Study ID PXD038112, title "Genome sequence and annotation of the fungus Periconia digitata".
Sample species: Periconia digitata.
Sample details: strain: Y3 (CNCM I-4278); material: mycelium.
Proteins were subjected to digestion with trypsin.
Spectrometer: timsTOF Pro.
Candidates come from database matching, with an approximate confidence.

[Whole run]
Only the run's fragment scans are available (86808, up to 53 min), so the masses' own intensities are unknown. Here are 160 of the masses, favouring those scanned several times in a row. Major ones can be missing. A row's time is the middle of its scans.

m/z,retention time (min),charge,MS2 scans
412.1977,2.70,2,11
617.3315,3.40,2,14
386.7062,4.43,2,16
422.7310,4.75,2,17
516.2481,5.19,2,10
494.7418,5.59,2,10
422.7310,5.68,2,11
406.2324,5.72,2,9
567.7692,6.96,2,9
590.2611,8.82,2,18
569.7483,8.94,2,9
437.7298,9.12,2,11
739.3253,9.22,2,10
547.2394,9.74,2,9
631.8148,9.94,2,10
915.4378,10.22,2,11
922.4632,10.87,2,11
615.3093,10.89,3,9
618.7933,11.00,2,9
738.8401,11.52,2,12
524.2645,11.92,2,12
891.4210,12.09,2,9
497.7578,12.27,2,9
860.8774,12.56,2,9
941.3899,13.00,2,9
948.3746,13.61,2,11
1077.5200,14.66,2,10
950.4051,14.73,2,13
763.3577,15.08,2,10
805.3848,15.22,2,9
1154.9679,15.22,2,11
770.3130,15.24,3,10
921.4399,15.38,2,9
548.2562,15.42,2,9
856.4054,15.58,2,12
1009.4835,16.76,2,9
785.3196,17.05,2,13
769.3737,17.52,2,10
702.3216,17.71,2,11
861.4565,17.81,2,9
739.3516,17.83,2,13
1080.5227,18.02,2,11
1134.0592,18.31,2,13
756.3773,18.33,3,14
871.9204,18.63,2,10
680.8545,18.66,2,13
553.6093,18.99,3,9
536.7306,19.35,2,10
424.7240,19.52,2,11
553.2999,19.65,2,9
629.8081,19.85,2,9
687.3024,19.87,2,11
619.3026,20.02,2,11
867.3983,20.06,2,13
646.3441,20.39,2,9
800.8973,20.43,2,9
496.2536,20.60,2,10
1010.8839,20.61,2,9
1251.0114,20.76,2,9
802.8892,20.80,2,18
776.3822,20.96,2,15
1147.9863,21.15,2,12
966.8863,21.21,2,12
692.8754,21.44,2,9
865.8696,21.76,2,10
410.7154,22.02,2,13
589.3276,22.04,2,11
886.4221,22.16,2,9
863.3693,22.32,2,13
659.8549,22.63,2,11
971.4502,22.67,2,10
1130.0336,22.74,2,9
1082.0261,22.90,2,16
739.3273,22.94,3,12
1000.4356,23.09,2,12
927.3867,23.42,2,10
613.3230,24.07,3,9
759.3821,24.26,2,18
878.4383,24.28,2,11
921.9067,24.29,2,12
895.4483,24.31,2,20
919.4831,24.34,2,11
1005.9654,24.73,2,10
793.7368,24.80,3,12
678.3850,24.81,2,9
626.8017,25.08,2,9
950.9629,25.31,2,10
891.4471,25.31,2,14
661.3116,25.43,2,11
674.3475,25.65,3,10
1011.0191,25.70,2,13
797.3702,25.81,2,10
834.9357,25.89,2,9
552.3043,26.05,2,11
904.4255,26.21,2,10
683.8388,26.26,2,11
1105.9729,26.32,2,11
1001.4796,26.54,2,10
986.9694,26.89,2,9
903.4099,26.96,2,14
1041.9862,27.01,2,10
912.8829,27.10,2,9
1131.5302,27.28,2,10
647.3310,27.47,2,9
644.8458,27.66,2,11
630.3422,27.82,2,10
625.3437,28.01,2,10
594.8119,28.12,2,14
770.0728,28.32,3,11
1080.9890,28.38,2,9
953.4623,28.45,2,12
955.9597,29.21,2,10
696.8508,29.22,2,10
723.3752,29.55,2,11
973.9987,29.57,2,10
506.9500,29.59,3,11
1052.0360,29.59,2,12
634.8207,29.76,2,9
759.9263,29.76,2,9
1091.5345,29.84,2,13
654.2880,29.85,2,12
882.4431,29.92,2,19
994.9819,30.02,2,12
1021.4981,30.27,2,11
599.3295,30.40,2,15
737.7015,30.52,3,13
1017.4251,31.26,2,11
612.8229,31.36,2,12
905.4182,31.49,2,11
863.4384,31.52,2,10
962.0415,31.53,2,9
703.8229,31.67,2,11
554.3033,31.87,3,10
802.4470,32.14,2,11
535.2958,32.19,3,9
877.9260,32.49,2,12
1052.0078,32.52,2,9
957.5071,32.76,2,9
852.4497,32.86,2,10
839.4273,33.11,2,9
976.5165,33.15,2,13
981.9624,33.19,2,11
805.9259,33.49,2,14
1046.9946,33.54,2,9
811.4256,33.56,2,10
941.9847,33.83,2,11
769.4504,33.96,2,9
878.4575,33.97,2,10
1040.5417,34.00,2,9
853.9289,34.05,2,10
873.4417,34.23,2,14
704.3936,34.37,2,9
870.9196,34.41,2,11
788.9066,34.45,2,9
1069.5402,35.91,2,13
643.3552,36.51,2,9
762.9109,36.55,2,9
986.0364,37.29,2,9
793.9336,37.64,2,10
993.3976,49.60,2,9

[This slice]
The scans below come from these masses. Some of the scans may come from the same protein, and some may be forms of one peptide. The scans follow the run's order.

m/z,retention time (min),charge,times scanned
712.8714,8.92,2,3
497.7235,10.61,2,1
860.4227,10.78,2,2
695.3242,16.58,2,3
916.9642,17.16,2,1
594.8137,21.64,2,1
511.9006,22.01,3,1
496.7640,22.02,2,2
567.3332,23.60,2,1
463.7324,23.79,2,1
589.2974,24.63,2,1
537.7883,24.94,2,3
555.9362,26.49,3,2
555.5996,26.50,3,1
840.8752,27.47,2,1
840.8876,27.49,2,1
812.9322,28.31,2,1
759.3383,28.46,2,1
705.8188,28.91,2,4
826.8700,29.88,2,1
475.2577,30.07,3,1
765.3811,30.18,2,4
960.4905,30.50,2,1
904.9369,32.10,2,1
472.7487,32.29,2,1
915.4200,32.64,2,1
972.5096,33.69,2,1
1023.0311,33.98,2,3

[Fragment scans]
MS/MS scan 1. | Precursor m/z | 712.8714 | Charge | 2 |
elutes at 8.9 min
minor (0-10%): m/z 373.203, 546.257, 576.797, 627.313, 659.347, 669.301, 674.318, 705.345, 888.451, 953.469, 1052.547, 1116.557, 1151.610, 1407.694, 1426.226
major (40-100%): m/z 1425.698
Proposed sequence: SSVVVQQHVQGEK (90%)
Protein: glycogenin glucosyltransferase (PDIGIT_LOCUS6744, A0A9W4XQG6)
Peak annotations: 953.469 = y8; 1052.547 = y9; 1151.610 = y10; 373.203 = b4

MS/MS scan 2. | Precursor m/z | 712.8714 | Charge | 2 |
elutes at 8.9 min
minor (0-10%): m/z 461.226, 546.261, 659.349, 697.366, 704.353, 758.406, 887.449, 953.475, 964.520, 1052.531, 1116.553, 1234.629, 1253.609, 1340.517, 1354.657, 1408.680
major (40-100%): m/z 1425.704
Proposed sequence: SSVVVQQHVQGEK (90%)
Protein: glycogenin glucosyltransferase (PDIGIT_LOCUS6744, A0A9W4XQG6)
Peak annotations: 697.366 = y6; 953.475 = y8; 1052.531 = y9; 964.520 = b9; 704.353 = precursor-NH3++

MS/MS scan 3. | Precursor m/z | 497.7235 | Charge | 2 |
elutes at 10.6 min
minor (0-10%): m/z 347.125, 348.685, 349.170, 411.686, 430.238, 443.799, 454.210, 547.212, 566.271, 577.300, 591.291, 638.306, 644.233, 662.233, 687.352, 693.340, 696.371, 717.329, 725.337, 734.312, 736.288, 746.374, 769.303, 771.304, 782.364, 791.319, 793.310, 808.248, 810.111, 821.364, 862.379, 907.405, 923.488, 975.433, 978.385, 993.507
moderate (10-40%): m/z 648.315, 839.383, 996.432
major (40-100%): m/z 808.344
Proposed sequence: not identified

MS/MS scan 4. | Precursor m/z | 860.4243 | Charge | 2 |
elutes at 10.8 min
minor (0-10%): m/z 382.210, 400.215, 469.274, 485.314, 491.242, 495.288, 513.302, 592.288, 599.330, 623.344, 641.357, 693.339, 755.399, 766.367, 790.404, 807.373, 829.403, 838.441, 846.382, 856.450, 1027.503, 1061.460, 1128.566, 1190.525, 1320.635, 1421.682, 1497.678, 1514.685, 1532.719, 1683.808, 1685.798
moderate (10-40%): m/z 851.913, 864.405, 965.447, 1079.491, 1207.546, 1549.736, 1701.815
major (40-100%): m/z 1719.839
Proposed sequence: AVQTLQNTGNTTDQTK (99%)
Protein: Protein transport protein SEC31 (PDIGIT_LOCUS12318, A0A9W4XVD1)
Peak annotations: 491.242 = y4; 592.288 = y5; 693.339 = y6; 807.373 = y7; 864.405 = y8; 965.447 = y9; 1079.491 = y10; 1207.546 = y11; 1320.635 = y12; 1421.682 = y13; 1549.736 = y14; 400.215 = b4; 513.302 = b5; 641.357 = b6; 755.399 = b7; 856.450 = b8; 1027.503 = b10; 1128.566 = b11; 846.382 = y8-H2O; 1061.460 = y10-H2O; 1190.525 = y11-NH3; 1532.719 = y14-NH3; 766.367 = y14-H2O++; 382.210 = b4-H2O; 495.288 = b5-H2O; 623.344 = b6-H2O; 838.441 = b8-H2O; 851.913 = precursor-NH3++; 1719.839 = precursor

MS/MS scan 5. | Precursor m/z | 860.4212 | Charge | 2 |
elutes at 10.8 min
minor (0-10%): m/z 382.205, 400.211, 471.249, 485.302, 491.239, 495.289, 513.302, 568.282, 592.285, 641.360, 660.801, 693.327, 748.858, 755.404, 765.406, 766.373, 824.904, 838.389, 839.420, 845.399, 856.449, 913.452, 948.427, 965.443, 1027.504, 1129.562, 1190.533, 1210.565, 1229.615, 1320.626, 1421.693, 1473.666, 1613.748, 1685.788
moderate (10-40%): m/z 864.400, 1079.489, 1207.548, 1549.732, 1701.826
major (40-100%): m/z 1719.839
Same precursor as scan 4 and at about the same time. Shared peaks include that scan's y6, y8, y9, y10, y11, y12, y13 and y14.
Proposed sequence: AVQTLQNTGNTTDQTK (99%)
Protein: Protein transport protein SEC31 (PDIGIT_LOCUS12318, A0A9W4XVD1)
Peak annotations: 491.239 = y4; 592.285 = y5; 693.327 = y6; 864.400 = y8; 965.443 = y9; 1079.489 = y10; 1207.548 = y11; 1320.626 = y12; 1421.693 = y13; 1549.732 = y14; 824.904 = y15++; 400.211 = b4; 513.302 = b5; 641.360 = b6; 755.404 = b7; 856.449 = b8; 913.452 = b9; 1027.504 = b10; 1229.615 = b12; 948.427 = y9-NH3; 1190.533 = y11-NH3; 766.373 = y14-H2O++; 382.205 = b4-H2O; 495.289 = b5-H2O; 839.420 = b8-NH3; 485.302 = a5; 1719.839 = precursor

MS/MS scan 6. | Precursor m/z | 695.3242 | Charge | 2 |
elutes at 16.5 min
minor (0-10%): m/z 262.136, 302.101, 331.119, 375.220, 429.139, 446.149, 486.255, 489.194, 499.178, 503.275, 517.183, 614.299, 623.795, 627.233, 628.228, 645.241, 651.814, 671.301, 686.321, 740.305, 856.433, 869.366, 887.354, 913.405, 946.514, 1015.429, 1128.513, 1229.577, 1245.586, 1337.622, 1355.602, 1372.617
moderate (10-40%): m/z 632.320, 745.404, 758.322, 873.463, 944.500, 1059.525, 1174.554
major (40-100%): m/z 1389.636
Proposed sequence: SGADDAQIEQIDK (99%)
Protein: Protein transport protein SEC31 (PDIGIT_LOCUS12318, A0A9W4XVD1)
Peak annotations: 262.136 = y2; 375.220 = y3; 503.275 = y4; 632.320 = y5; 745.404 = y6; 873.463 = y7; 944.500 = y8; 1059.525 = y9; 1174.554 = y10; 1245.586 = y11; 651.814 = y12++; 331.119 = b4; 446.149 = b5; 517.183 = b6; 645.241 = b7; 758.322 = b8; 887.354 = b9; 1015.429 = b10; 1128.513 = b11; 486.255 = y4-NH3; 856.433 = y7-NH3; 614.299 = y11-H2O++; 499.178 = b6-H2O; 627.233 = b7-H2O; 628.228 = b7-NH3; 740.305 = b8-H2O; 869.366 = b9-H2O; 489.194 = a6; 686.321 = precursor-H2O++; 1389.636 = precursor

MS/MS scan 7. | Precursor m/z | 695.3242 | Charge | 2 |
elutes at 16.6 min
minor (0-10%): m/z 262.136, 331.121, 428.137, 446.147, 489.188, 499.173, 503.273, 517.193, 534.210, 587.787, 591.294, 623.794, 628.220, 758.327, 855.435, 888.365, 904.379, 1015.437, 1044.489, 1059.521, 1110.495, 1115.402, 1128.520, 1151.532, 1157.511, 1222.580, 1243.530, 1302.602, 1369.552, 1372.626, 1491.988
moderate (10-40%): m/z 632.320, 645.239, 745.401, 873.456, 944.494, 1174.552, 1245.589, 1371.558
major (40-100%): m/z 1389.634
The same precursor as scan 6 and at about the same time. The peaks in common include scan 6's y4, y5, y6, y7, y8, y9, y10 and y11.
Proposed sequence: SGADDAQIEQIDK (99%)
Protein: Protein transport protein SEC31 (PDIGIT_LOCUS12318, A0A9W4XVD1)
Peak annotations: 262.136 = y2; 503.273 = y4; 632.320 = y5; 745.401 = y6; 873.456 = y7; 944.494 = y8; 1059.521 = y9; 1174.552 = y10; 587.787 = y10++; 1245.589 = y11; 1302.602 = y12; 331.121 = b4; 446.147 = b5; 517.193 = b6; 645.239 = b7; 758.327 = b8; 1015.437 = b10; 1128.520 = b11; 1243.530 = b12; 855.435 = y7-H2O; 1157.511 = y10-NH3; 428.137 = b5-H2O; 499.173 = b6-H2O; 628.220 = b7-NH3; 1110.495 = b11-H2O; 489.188 = a6; 1389.634 = precursor

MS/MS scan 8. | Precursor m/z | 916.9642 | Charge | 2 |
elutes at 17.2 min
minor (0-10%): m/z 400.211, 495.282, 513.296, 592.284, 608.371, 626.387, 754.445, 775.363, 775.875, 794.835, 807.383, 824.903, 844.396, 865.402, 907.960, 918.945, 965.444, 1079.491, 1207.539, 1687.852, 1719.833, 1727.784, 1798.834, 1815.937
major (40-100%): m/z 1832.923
Compared with scan 4, this peptide measures about 113.08 Da heavier. Recurring here: that scan's y5, y7, y9, y10 and y11. Moved by the same mass: that scan's b4 to 513.296 (b5 here), b5 to 626.387 (b6 here), b6 to 754.445 (b7 here).
Proposed sequence: IAVQTLQNTGNTTDQTK (99%)
Protein: Protein transport protein SEC31 (PDIGIT_LOCUS12318, A0A9W4XVD1)
Peak annotations: 592.284 = y5; 807.383 = y7; 965.444 = y9; 1079.491 = y10; 1207.539 = y11; 775.363 = y14++; 824.903 = y15++; 1719.833 = y16; 513.296 = b5; 626.387 = b6; 754.445 = b7; 495.282 = b5-H2O; 608.371 = b6-H2O; 907.960 = precursor-H2O++; 1832.923 = precursor

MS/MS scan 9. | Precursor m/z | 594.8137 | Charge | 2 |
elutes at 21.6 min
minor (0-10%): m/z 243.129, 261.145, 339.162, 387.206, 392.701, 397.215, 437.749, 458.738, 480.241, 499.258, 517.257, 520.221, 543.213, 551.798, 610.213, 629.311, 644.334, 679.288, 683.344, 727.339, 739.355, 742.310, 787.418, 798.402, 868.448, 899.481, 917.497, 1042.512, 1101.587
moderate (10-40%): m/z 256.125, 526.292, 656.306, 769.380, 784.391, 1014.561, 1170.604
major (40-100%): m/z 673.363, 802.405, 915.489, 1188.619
Proposed sequence: SSVIEFEHLK (99%)
Protein: glycogenin glucosyltransferase (PDIGIT_LOCUS6744, A0A9W4XQG6)
Peak annotations: 526.292 = y4; 673.363 = y5; 802.405 = y6; 915.489 = y7; 1014.561 = y8; 1101.587 = y9; 1042.512 = b9; 784.391 = y6-H2O; 392.701 = y6-H2O++; 256.125 = b3-H2O; 1188.619 = precursor; 543.213 = internal EFEH

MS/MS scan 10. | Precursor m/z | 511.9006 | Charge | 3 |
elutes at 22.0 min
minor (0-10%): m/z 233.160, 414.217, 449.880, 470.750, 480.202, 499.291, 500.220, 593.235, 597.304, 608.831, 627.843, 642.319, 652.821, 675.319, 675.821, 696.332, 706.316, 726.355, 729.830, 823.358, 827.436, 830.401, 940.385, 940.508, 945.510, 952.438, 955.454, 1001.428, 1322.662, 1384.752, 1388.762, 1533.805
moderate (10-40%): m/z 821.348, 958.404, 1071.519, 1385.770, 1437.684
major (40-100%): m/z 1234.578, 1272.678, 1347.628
Proposed sequence: GELYIHDLDDESK (90%)
Protein: Protein transport protein SEC31 (PDIGIT_LOCUS12318, A0A9W4XVD1)
Peak annotations: 593.235 = y5; 706.316 = y6; 821.348 = y7; 958.404 = y8; 1347.628 = y11; 449.880 = y11+++; 940.385 = y8-H2O; 729.830 = y12-H2O++

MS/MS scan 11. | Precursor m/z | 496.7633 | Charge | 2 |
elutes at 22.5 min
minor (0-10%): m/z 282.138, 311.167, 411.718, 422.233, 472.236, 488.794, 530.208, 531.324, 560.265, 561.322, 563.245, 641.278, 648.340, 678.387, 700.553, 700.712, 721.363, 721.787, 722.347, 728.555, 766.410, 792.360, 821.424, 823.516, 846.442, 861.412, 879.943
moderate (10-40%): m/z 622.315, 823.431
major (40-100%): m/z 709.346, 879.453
Proposed sequence: LGLSAEFQK (90%)
Protein: Folylpolyglutamate synthase (PDIGIT_LOCUS9073, A0A9W4UHD6)
Peak annotations: 422.233 = y3; 622.315 = y5; 709.346 = y6; 411.718 = y7++; 879.453 = y8

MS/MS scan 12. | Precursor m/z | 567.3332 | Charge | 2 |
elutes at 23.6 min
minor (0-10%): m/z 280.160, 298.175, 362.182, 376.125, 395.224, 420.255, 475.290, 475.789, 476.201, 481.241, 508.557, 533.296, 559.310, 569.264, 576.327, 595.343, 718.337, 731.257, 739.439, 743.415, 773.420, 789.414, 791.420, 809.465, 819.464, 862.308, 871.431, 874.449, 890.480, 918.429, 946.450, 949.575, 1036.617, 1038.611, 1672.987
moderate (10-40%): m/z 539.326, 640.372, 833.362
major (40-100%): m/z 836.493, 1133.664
Proposed sequence: PSLPVTPAPVR (99%)
Protein: glycogenin glucosyltransferase (PDIGIT_LOCUS6744, A0A9W4XQG6)
Peak annotations: 539.326 = y5; 640.372 = y6; 739.439 = y7; 836.493 = y8; 949.575 = y9; 475.290 = y9++; 1036.617 = y10; 298.175 = b3; 395.224 = b4; 595.343 = b6; 819.464 = y8-NH3; 280.160 = b3-H2O; 1133.664 = precursor

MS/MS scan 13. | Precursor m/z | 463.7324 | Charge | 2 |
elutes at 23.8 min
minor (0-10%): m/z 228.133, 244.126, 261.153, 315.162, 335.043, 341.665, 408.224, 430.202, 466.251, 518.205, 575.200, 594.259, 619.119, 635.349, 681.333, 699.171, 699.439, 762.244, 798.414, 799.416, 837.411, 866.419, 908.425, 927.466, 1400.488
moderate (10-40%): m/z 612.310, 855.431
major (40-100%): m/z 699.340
Proposed sequence: AGVSFGFGGK (99%)
Protein: Protein transport protein SEC31 (PDIGIT_LOCUS12318, A0A9W4XVD1)
Peak annotations: 261.153 = y3; 408.224 = y4; 612.310 = y6; 699.340 = y7; 798.414 = y8; 855.431 = y9; 228.133 = b3; 315.162 = b4; 244.126 = y3-NH3; 681.333 = y7-H2O; 341.665 = y7-NH3++; 837.411 = y9-H2O

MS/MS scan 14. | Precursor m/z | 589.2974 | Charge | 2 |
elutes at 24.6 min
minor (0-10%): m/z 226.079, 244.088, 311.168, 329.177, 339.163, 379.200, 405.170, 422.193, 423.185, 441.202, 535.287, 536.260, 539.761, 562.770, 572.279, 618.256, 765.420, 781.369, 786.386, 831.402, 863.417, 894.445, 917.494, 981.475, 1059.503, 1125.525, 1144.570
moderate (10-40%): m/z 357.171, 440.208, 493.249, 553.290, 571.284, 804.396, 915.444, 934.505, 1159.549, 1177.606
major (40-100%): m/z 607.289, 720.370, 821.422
Proposed sequence: ENLTLNNFGR (99%)
Protein: Protein transport protein SEC31 (PDIGIT_LOCUS12318, A0A9W4XVD1)
Peak annotations: 379.200 = y3; 493.249 = y4; 607.289 = y5; 720.370 = y6; 821.422 = y7; 934.505 = y8; 244.088 = b2; 357.171 = b3; 804.396 = y7-NH3; 917.494 = y8-NH3; 226.079 = b2-H2O; 339.163 = b3-H2O; 440.208 = b4-H2O; 441.202 = b4-NH3; 553.290 = b5-H2O; 781.369 = b7-H2O; 329.177 = a3

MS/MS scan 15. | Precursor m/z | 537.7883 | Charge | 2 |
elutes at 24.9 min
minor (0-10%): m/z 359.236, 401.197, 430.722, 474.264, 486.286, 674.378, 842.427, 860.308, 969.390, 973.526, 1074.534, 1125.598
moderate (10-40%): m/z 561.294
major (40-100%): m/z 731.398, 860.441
Proposed sequence: TIEEAITAAR (90%)
Protein: Folylpolyglutamate synthase (PDIGIT_LOCUS9073, A0A9W4UHD6)
Peak annotations: 731.398 = y7; 860.441 = y8; 430.722 = y8++; 973.526 = y9; 842.427 = y8-H2O

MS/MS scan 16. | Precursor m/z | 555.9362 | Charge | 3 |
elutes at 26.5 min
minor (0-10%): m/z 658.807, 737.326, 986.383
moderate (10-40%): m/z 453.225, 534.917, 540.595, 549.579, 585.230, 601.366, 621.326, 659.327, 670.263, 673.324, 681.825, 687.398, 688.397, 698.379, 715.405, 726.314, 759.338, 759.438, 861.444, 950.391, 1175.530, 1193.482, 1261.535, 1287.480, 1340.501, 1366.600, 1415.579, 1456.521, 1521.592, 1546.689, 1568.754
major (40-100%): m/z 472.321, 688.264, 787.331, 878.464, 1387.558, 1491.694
Proposed sequence: ESHGGYGVYNELLAR selected as M+1 (90%)
Protein: glycogenin glucosyltransferase (PDIGIT_LOCUS6744, A0A9W4XQG6)
Peak annotations: 472.321 = y4; 601.366 = y5; 715.405 = y6; 878.464 = y7; 688.264 = b7; 787.331 = b8; 950.391 = b9; 1193.482 = b11; 698.379 = y6-NH3; 861.444 = y7-NH3; 737.326 = b14-NH3++; 759.338 = a8

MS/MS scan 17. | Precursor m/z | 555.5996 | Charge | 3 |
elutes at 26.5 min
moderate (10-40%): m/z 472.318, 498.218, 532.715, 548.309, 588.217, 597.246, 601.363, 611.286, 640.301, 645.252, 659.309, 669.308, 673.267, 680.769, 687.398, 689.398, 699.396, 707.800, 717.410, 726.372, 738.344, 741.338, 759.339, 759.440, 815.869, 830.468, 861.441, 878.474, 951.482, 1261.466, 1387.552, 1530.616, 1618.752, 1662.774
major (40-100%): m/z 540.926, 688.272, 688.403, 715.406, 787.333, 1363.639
Proposed sequence: ESHGGYGVYNELLAR (90%)
Protein: glycogenin glucosyltransferase (PDIGIT_LOCUS6744, A0A9W4XQG6)
Peak annotations: 472.318 = y4; 601.363 = y5; 715.406 = y6; 878.474 = y7; 688.272 = b7; 787.333 = b8; 532.715 = b10++; 597.246 = b11++; 861.441 = y7-NH3; 759.339 = a8

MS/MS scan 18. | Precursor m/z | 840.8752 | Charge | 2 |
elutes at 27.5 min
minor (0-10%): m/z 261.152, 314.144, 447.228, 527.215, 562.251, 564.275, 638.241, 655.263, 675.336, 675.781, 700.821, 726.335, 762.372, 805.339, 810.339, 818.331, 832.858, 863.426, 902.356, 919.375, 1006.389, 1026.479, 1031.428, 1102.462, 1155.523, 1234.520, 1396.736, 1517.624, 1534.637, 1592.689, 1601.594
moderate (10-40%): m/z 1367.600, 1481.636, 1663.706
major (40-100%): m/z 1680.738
Proposed sequence: AGANPDEYTSLDWNK (99%)
Protein: Protein transport protein SEC31 (PDIGIT_LOCUS12318, A0A9W4XVD1)
Peak annotations: 261.152 = y2; 447.228 = y3; 562.251 = y4; 675.336 = y5; 762.372 = y6; 863.426 = y7; 1026.479 = y8; 1155.523 = y9; 1367.600 = y11; 1481.636 = y12; 805.339 = y14++; 314.144 = b4; 655.263 = b7; 818.331 = b8; 919.375 = b9; 1006.389 = b10; 1234.520 = b12; 1534.637 = b14; 675.781 = y11-NH3++; 1592.689 = y14-NH3; 638.241 = b7-NH3; 902.356 = b9-NH3; 1102.462 = b11-NH3; 1517.624 = b14-NH3; 1680.738 = precursor

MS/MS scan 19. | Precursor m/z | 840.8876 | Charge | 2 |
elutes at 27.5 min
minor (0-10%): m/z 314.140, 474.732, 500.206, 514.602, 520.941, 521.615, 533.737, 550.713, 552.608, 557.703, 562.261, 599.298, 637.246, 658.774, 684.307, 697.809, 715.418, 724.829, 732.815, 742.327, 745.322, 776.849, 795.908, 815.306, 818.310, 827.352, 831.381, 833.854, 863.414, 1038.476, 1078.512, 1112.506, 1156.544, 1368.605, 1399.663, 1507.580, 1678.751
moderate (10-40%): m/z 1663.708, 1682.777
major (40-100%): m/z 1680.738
The same precursor as scan 18 and at about the same time. The peaks in common include that scan's b4, y4 and y7.
Proposed sequence: AGANPDEYTSLDWNK (90%)
Protein: Protein transport protein SEC31 (PDIGIT_LOCUS12318, A0A9W4XVD1)
Peak annotations: 562.261 = y4; 863.414 = y7; 684.307 = y11++; 776.849 = y13++; 314.140 = b4; 732.815 = y12-NH3++; 637.246 = b7-H2O; 1680.738 = precursor

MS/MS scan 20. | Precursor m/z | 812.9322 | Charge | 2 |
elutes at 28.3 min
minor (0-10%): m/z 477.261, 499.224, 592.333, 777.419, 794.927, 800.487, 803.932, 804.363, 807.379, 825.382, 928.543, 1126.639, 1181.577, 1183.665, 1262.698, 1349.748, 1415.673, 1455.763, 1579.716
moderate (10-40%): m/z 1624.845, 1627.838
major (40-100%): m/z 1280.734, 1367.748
Proposed sequence: AWSPGPTQPLIATGTK (99%)
Protein: Protein transport protein SEC31 (PDIGIT_LOCUS12318, A0A9W4XVD1)
Peak annotations: 477.261 = y5; 800.487 = y8; 928.543 = y9; 1126.639 = y11; 1183.665 = y12; 592.333 = y12++; 1280.734 = y13; 1367.748 = y14; 777.419 = y15++; 499.224 = b5; 825.382 = b8; 1262.698 = y13-H2O; 1349.748 = y14-H2O; 807.379 = b8-H2O; 803.932 = precursor-H2O++

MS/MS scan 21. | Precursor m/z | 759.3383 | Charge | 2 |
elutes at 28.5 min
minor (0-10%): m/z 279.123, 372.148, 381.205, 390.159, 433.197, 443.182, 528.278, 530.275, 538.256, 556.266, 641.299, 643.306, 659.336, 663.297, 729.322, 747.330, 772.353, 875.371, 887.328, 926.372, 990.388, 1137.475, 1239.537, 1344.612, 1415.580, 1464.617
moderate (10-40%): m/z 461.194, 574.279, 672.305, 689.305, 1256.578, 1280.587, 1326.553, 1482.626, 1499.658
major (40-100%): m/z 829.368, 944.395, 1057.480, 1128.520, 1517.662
Proposed sequence: SSSQALDGEDFFSK (99%)
Protein: Protein transport protein SEC31 (PDIGIT_LOCUS12318, A0A9W4XVD1)
Peak annotations: 528.278 = y4; 643.306 = y5; 772.353 = y6; 829.368 = y7; 944.395 = y8; 1057.480 = y9; 1128.520 = y10; 1256.578 = y11; 672.305 = y12++; 390.159 = b4; 461.194 = b5; 574.279 = b6; 689.305 = b7; 875.371 = b9; 990.388 = b10; 1137.475 = b11; 926.372 = y8-H2O; 1239.537 = y11-NH3; 663.297 = y12-H2O++; 372.148 = b4-H2O; 443.182 = b5-H2O; 556.266 = b6-H2O; 1517.662 = precursor

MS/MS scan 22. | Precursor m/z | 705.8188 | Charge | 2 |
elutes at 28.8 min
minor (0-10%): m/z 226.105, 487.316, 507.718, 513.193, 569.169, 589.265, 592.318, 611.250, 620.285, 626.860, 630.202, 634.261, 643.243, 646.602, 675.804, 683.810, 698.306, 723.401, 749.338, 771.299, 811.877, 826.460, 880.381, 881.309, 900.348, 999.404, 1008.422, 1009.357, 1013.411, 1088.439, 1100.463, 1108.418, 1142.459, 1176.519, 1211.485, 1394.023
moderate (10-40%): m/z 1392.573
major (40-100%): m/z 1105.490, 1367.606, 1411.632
Proposed sequence: FSAPQMEWDATK (55%); something unlisted (45%)
Protein: glycogenin glucosyltransferase (PDIGIT_LOCUS6744, A0A9W4XQG6), if the peptide is right
Peak annotations: 749.338 = y6; 880.381 = y7; 1105.490 = y9; 1176.519 = y10

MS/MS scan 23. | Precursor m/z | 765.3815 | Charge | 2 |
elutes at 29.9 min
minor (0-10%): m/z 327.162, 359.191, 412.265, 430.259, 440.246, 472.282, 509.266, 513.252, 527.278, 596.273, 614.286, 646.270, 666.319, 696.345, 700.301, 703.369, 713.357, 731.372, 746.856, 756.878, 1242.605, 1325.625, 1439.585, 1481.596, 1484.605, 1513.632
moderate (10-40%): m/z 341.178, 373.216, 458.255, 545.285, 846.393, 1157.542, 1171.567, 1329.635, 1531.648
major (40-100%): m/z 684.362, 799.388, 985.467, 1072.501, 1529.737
Proposed sequence: SISAVSWDPDVPTR (99%)
Protein: Protein transport protein SEC31 (PDIGIT_LOCUS12318, A0A9W4XVD1)
Peak annotations: 373.216 = y3; 472.282 = y4; 684.362 = y6; 799.388 = y7; 985.467 = y8; 1072.501 = y9; 1171.567 = y10; 1242.605 = y11; 1329.635 = y12; 359.191 = b4; 458.255 = b5; 545.285 = b6; 731.372 = b7; 846.393 = b8; 1157.542 = b11; 341.178 = b4-H2O; 440.246 = b5-H2O; 527.278 = b6-H2O; 713.357 = b7-H2O; 703.369 = a7

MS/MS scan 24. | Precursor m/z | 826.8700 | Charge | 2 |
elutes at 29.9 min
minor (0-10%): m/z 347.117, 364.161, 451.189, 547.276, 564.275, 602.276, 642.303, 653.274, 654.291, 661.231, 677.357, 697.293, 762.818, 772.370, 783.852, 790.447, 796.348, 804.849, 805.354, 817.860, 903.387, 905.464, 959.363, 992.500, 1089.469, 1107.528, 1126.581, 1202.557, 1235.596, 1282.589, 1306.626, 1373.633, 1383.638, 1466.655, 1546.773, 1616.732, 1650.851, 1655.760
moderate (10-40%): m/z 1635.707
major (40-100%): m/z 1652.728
Proposed sequence: WC[Carbamidomethyl]AQDSDILLSC[Carbamidomethyl]GK (99%)
Protein: Protein transport protein SEC31 (PDIGIT_LOCUS12318, A0A9W4XVD1)
Peak annotations: 364.161 = y3; 451.189 = y4; 564.275 = y5; 677.357 = y6; 790.447 = y7; 905.464 = y8; 992.500 = y9; 1107.528 = y10; 1235.596 = y11; 1306.626 = y12; 1466.655 = y13; 347.117 = b2; 661.231 = b5; 1089.469 = b9; 1202.557 = b10; 959.363 = b8-NH3; 817.860 = precursor-H2O++; 1652.728 = precursor

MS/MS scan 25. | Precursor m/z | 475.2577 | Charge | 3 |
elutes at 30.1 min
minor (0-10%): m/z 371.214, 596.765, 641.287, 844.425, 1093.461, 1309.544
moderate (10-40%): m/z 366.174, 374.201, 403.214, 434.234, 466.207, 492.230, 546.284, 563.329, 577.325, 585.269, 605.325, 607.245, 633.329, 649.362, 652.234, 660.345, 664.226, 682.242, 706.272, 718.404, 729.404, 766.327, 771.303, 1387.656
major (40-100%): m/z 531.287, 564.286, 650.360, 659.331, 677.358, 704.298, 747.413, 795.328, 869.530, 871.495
Proposed sequence: TPHIDLPSQFIR (90%)
Protein: Folylpolyglutamate synthase (PDIGIT_LOCUS9073, A0A9W4UHD6)
Peak annotations: 563.329 = y4; 650.360 = y5; 747.413 = y6; 677.358 = b6; 633.329 = y5-NH3; 729.404 = y6-H2O; 649.362 = a6; 366.174 = internal HID

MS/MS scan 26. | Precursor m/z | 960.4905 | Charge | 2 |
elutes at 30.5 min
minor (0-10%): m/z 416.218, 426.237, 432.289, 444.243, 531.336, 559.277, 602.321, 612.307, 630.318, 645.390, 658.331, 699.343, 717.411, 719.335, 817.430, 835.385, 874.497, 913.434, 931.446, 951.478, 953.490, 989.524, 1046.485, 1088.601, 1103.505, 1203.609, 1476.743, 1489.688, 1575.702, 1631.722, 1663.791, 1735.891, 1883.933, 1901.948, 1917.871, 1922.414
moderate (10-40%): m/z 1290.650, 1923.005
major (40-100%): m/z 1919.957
Proposed sequence: ALASTWSDVDGTANVSVVK (99%)
Protein: Folylpolyglutamate synthase (PDIGIT_LOCUS9073, A0A9W4UHD6)
Peak annotations: 432.289 = y4; 645.390 = y6; 874.497 = y9; 989.524 = y10; 1088.601 = y11; 1203.609 = y12; 602.321 = y12++; 1290.650 = y13; 1476.743 = y14; 444.243 = b5; 630.318 = b6; 931.446 = b9; 1046.485 = b10; 1103.505 = b11; 1575.702 = b16; 426.237 = b5-H2O; 612.307 = b6-H2O; 699.343 = b7-H2O; 913.434 = b9-H2O; 951.478 = precursor-H2O++; 1919.957 = precursor

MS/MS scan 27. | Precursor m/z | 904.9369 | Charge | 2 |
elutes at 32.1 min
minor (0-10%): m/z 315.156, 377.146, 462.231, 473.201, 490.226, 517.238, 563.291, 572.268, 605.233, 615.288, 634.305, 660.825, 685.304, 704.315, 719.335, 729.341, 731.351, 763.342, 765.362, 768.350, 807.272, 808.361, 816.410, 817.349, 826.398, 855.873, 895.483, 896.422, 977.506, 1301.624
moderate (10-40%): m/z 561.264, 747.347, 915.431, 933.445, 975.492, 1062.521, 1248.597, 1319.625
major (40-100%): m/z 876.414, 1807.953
Proposed sequence: FNDIAWSVPSEQYPR (90%)
Protein: Protein transport protein SEC31 (PDIGIT_LOCUS12318, A0A9W4XVD1)
Peak annotations: 563.291 = y4; 876.414 = y7; 975.492 = y8; 1062.521 = y9; 1248.597 = y10; 1319.625 = y11; 377.146 = b3; 490.226 = b4; 561.264 = b5; 747.347 = b6; 933.445 = b8; 1301.624 = y11-H2O; 765.362 = y13-H2O++; 473.201 = b4-NH3; 729.341 = b6-H2O; 817.349 = b7-NH3; 915.431 = b8-H2O; 462.231 = a4; 896.422 = precursor-NH3++

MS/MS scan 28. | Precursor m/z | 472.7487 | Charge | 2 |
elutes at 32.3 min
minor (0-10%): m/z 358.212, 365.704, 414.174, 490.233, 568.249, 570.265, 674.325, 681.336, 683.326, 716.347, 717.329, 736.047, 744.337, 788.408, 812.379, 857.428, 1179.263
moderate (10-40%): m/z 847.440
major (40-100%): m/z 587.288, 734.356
Proposed sequence: PIFPWER (99%)
Protein: glycogenin glucosyltransferase (PDIGIT_LOCUS6744, A0A9W4XQG6)
Peak annotations: 490.233 = y3; 587.288 = y4; 734.356 = y5; 847.440 = y6; 358.212 = b3; 570.265 = y4-NH3; 716.347 = y5-H2O; 717.329 = y5-NH3

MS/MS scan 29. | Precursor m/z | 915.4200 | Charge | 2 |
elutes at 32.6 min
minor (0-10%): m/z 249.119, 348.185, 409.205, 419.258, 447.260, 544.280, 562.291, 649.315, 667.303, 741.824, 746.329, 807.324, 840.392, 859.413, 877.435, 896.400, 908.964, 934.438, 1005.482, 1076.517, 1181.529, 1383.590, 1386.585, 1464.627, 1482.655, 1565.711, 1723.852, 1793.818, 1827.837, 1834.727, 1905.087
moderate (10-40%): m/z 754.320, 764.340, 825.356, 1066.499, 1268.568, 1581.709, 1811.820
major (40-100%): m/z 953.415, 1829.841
Proposed sequence: TFVVDSDIGAASEEFDK (99%)
Protein: Protein transport protein SEC31 (PDIGIT_LOCUS12318, A0A9W4XVD1)
Peak annotations: 409.205 = y3; 667.303 = y5; 754.320 = y6; 825.356 = y7; 896.400 = y8; 953.415 = y9; 1066.499 = y10; 1181.529 = y11; 1268.568 = y12; 1383.590 = y13; 1482.655 = y14; 741.824 = y14++; 1581.709 = y15; 249.119 = b2; 348.185 = b3; 447.260 = b4; 562.291 = b5; 649.315 = b6; 764.340 = b7; 877.435 = b8; 934.438 = b9; 1005.482 = b10; 1076.517 = b11; 1464.627 = y14-H2O; 544.280 = b5-H2O; 746.329 = b7-H2O; 859.413 = b8-H2O; 1829.841 = precursor

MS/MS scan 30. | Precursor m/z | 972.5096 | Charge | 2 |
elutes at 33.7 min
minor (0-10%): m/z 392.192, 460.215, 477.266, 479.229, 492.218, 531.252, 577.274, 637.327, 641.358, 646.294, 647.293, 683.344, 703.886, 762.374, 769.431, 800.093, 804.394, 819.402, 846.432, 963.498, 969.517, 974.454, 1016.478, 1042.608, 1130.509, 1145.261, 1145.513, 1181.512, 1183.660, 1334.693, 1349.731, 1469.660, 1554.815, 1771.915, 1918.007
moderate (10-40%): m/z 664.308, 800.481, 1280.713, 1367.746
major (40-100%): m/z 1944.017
Relative to scan 20, this peptide measures about 319.15 Da heavier. Shared peaks include scan 20's y5, y8, y12, y13 and y14.
Proposed sequence: ATFAWSPGPTQPLIATGTK (90%)
Protein: Protein transport protein SEC31 (PDIGIT_LOCUS12318, A0A9W4XVD1)
Peak annotations: 477.266 = y5; 800.481 = y8; 1183.660 = y12; 1280.713 = y13; 1367.746 = y14; 1771.915 = y17; 577.274 = b5; 664.308 = b6; 1016.478 = b10; 1349.731 = y14-H2O; 646.294 = b6-H2O; 963.498 = precursor-H2O++; 1944.017 = precursor; 492.218 = internal FAWS

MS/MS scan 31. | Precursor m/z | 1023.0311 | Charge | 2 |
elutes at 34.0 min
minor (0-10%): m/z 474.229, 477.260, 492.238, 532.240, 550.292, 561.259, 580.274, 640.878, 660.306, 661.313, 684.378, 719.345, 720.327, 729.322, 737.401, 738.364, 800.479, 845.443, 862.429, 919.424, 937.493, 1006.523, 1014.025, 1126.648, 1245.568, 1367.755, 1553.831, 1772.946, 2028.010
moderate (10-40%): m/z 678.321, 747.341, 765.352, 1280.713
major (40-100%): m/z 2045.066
Against scan 30, this peptide measures about 101.04 Da heavier. The peaks in common include scan 30's y5, y8, y13 and y14. Shifted by that mass: scan 30's b5 to 678.321 (b6 here), b6 to 765.352 (b7 here).
Proposed sequence: TATFAWSPGPTQPLIATGTK (90%)
Protein: Protein transport protein SEC31 (PDIGIT_LOCUS12318, A0A9W4XVD1)
Peak annotations: 477.260 = y5; 800.479 = y8; 1126.648 = y11; 1280.713 = y13; 1367.755 = y14; 684.378 = y14++; 1553.831 = y15; 492.238 = b5; 678.321 = b6; 765.352 = b7; 919.424 = b9; 1245.568 = b12; 474.229 = b5-H2O; 660.306 = b6-H2O; 747.341 = b7-H2O; 1014.025 = precursor-H2O++; 2045.066 = precursor

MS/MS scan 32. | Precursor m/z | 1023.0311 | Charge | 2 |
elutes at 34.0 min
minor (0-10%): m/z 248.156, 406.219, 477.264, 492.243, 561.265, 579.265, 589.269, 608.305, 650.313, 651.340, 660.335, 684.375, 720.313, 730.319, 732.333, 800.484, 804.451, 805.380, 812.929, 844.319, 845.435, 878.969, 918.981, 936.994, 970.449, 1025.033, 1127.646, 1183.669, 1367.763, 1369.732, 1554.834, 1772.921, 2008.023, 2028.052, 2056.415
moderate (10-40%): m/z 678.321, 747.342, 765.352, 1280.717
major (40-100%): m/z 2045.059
The same precursor as scan 31 and at about the same time. Shared peaks include scan 31's b5, b6, b7, y5, y8, y13, y14 and y14++.
Proposed sequence: TATFAWSPGPTQPLIATGTK (90%)
Protein: Protein transport protein SEC31 (PDIGIT_LOCUS12318, A0A9W4XVD1)
Peak annotations: 248.156 = y2; 477.264 = y5; 800.484 = y8; 1183.669 = y12; 1280.717 = y13; 1367.763 = y14; 684.375 = y14++; 812.929 = y16++; 936.994 = y18++; 492.243 = b5; 678.321 = b6; 765.352 = b7; 747.342 = b7-H2O; 2045.059 = precursor

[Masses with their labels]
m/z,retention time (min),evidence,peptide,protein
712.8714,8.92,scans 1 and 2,SSVVVQQHVQGEK,glycogenin glucosyltransferase (A0A9W4XQG6)
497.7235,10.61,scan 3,unknown,-
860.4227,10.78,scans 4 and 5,AVQTLQNTGNTTDQTK,Protein transport protein SEC31 (A0A9W4XVD1)
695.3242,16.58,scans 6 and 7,SGADDAQIEQIDK,Protein transport protein SEC31 (A0A9W4XVD1)
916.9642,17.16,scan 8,IAVQTLQNTGNTTDQTK,Protein transport protein SEC31 (A0A9W4XVD1)
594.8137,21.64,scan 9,SSVIEFEHLK,glycogenin glucosyltransferase (A0A9W4XQG6)
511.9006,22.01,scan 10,GELYIHDLDDESK,Protein transport protein SEC31 (A0A9W4XVD1)
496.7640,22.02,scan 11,LGLSAEFQK,Folylpolyglutamate synthase (A0A9W4UHD6)
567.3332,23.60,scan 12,PSLPVTPAPVR,glycogenin glucosyltransferase (A0A9W4XQG6)
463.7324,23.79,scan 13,AGVSFGFGGK,Protein transport protein SEC31 (A0A9W4XVD1)
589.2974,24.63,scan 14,ENLTLNNFGR,Protein transport protein SEC31 (A0A9W4XVD1)
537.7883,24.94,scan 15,TIEEAITAAR,Folylpolyglutamate synthase (A0A9W4UHD6)
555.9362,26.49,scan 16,ESHGGYGVYNELLAR selected as M+1,glycogenin glucosyltransferase (A0A9W4XQG6)
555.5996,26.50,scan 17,ESHGGYGVYNELLAR,glycogenin glucosyltransferase (A0A9W4XQG6)
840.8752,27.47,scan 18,AGANPDEYTSLDWNK,Protein transport protein SEC31 (A0A9W4XVD1)
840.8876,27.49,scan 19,AGANPDEYTSLDWNK,Protein transport protein SEC31 (A0A9W4XVD1)
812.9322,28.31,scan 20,AWSPGPTQPLIATGTK,Protein transport protein SEC31 (A0A9W4XVD1)
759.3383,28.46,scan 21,SSSQALDGEDFFSK,Protein transport protein SEC31 (A0A9W4XVD1)
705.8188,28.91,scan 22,FSAPQMEWDATK (uncertain),"glycogenin glucosyltransferase (A0A9W4XQG6), if the peptide is right"
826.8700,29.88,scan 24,WC[Carbamidomethyl]AQDSDILLSC[Carbamidomethyl]GK,Protein transport protein SEC31 (A0A9W4XVD1)
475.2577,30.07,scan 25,TPHIDLPSQFIR,Folylpolyglutamate synthase (A0A9W4UHD6)
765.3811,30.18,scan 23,SISAVSWDPDVPTR,Protein transport protein SEC31 (A0A9W4XVD1)
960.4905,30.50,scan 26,ALASTWSDVDGTANVSVVK,Folylpolyglutamate synthase (A0A9W4UHD6)
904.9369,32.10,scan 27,FNDIAWSVPSEQYPR,Protein transport protein SEC31 (A0A9W4XVD1)
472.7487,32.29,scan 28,PIFPWER,glycogenin glucosyltransferase (A0A9W4XQG6)
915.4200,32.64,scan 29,TFVVDSDIGAASEEFDK,Protein transport protein SEC31 (A0A9W4XVD1)
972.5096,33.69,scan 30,ATFAWSPGPTQPLIATGTK,Protein transport protein SEC31 (A0A9W4XVD1)
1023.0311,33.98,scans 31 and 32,TATFAWSPGPTQPLIATGTK,Protein transport protein SEC31 (A0A9W4XVD1)

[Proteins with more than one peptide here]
- Scans 1, 2, 9, 12, 16, 17 and 28: 5 peptides of glycogenin glucosyltransferase (PDIGIT_LOCUS6744, A0A9W4XQG6). These scans cover residues 226-240, 264-276, 408-414, 550-560 and 599-608 of its 700 residues. Scan 22 may belong here too.
- Scans 4, 5, 6, 7, 8, 10, 13, 14, 18, 19, 20, 21, 23, 24, 27, 29, 30, 31 and 32: 15 peptides of Protein transport protein SEC31 (PDIGIT_LOCUS12318, A0A9W4XVD1). These scans cover residues 10-29, 71-85, 107-119, 144-156, 163-177, 202-211, 213-226, 266-279, 326-356, 379-388 and 405-421 of its 1232 residues.
- Scans 11, 15, 25 and 26: 4 peptides of Folylpolyglutamate synthase (PDIGIT_LOCUS9073, A0A9W4UHD6). These scans cover residues 298-306, 334-345 and 472-500 of its 540 residues.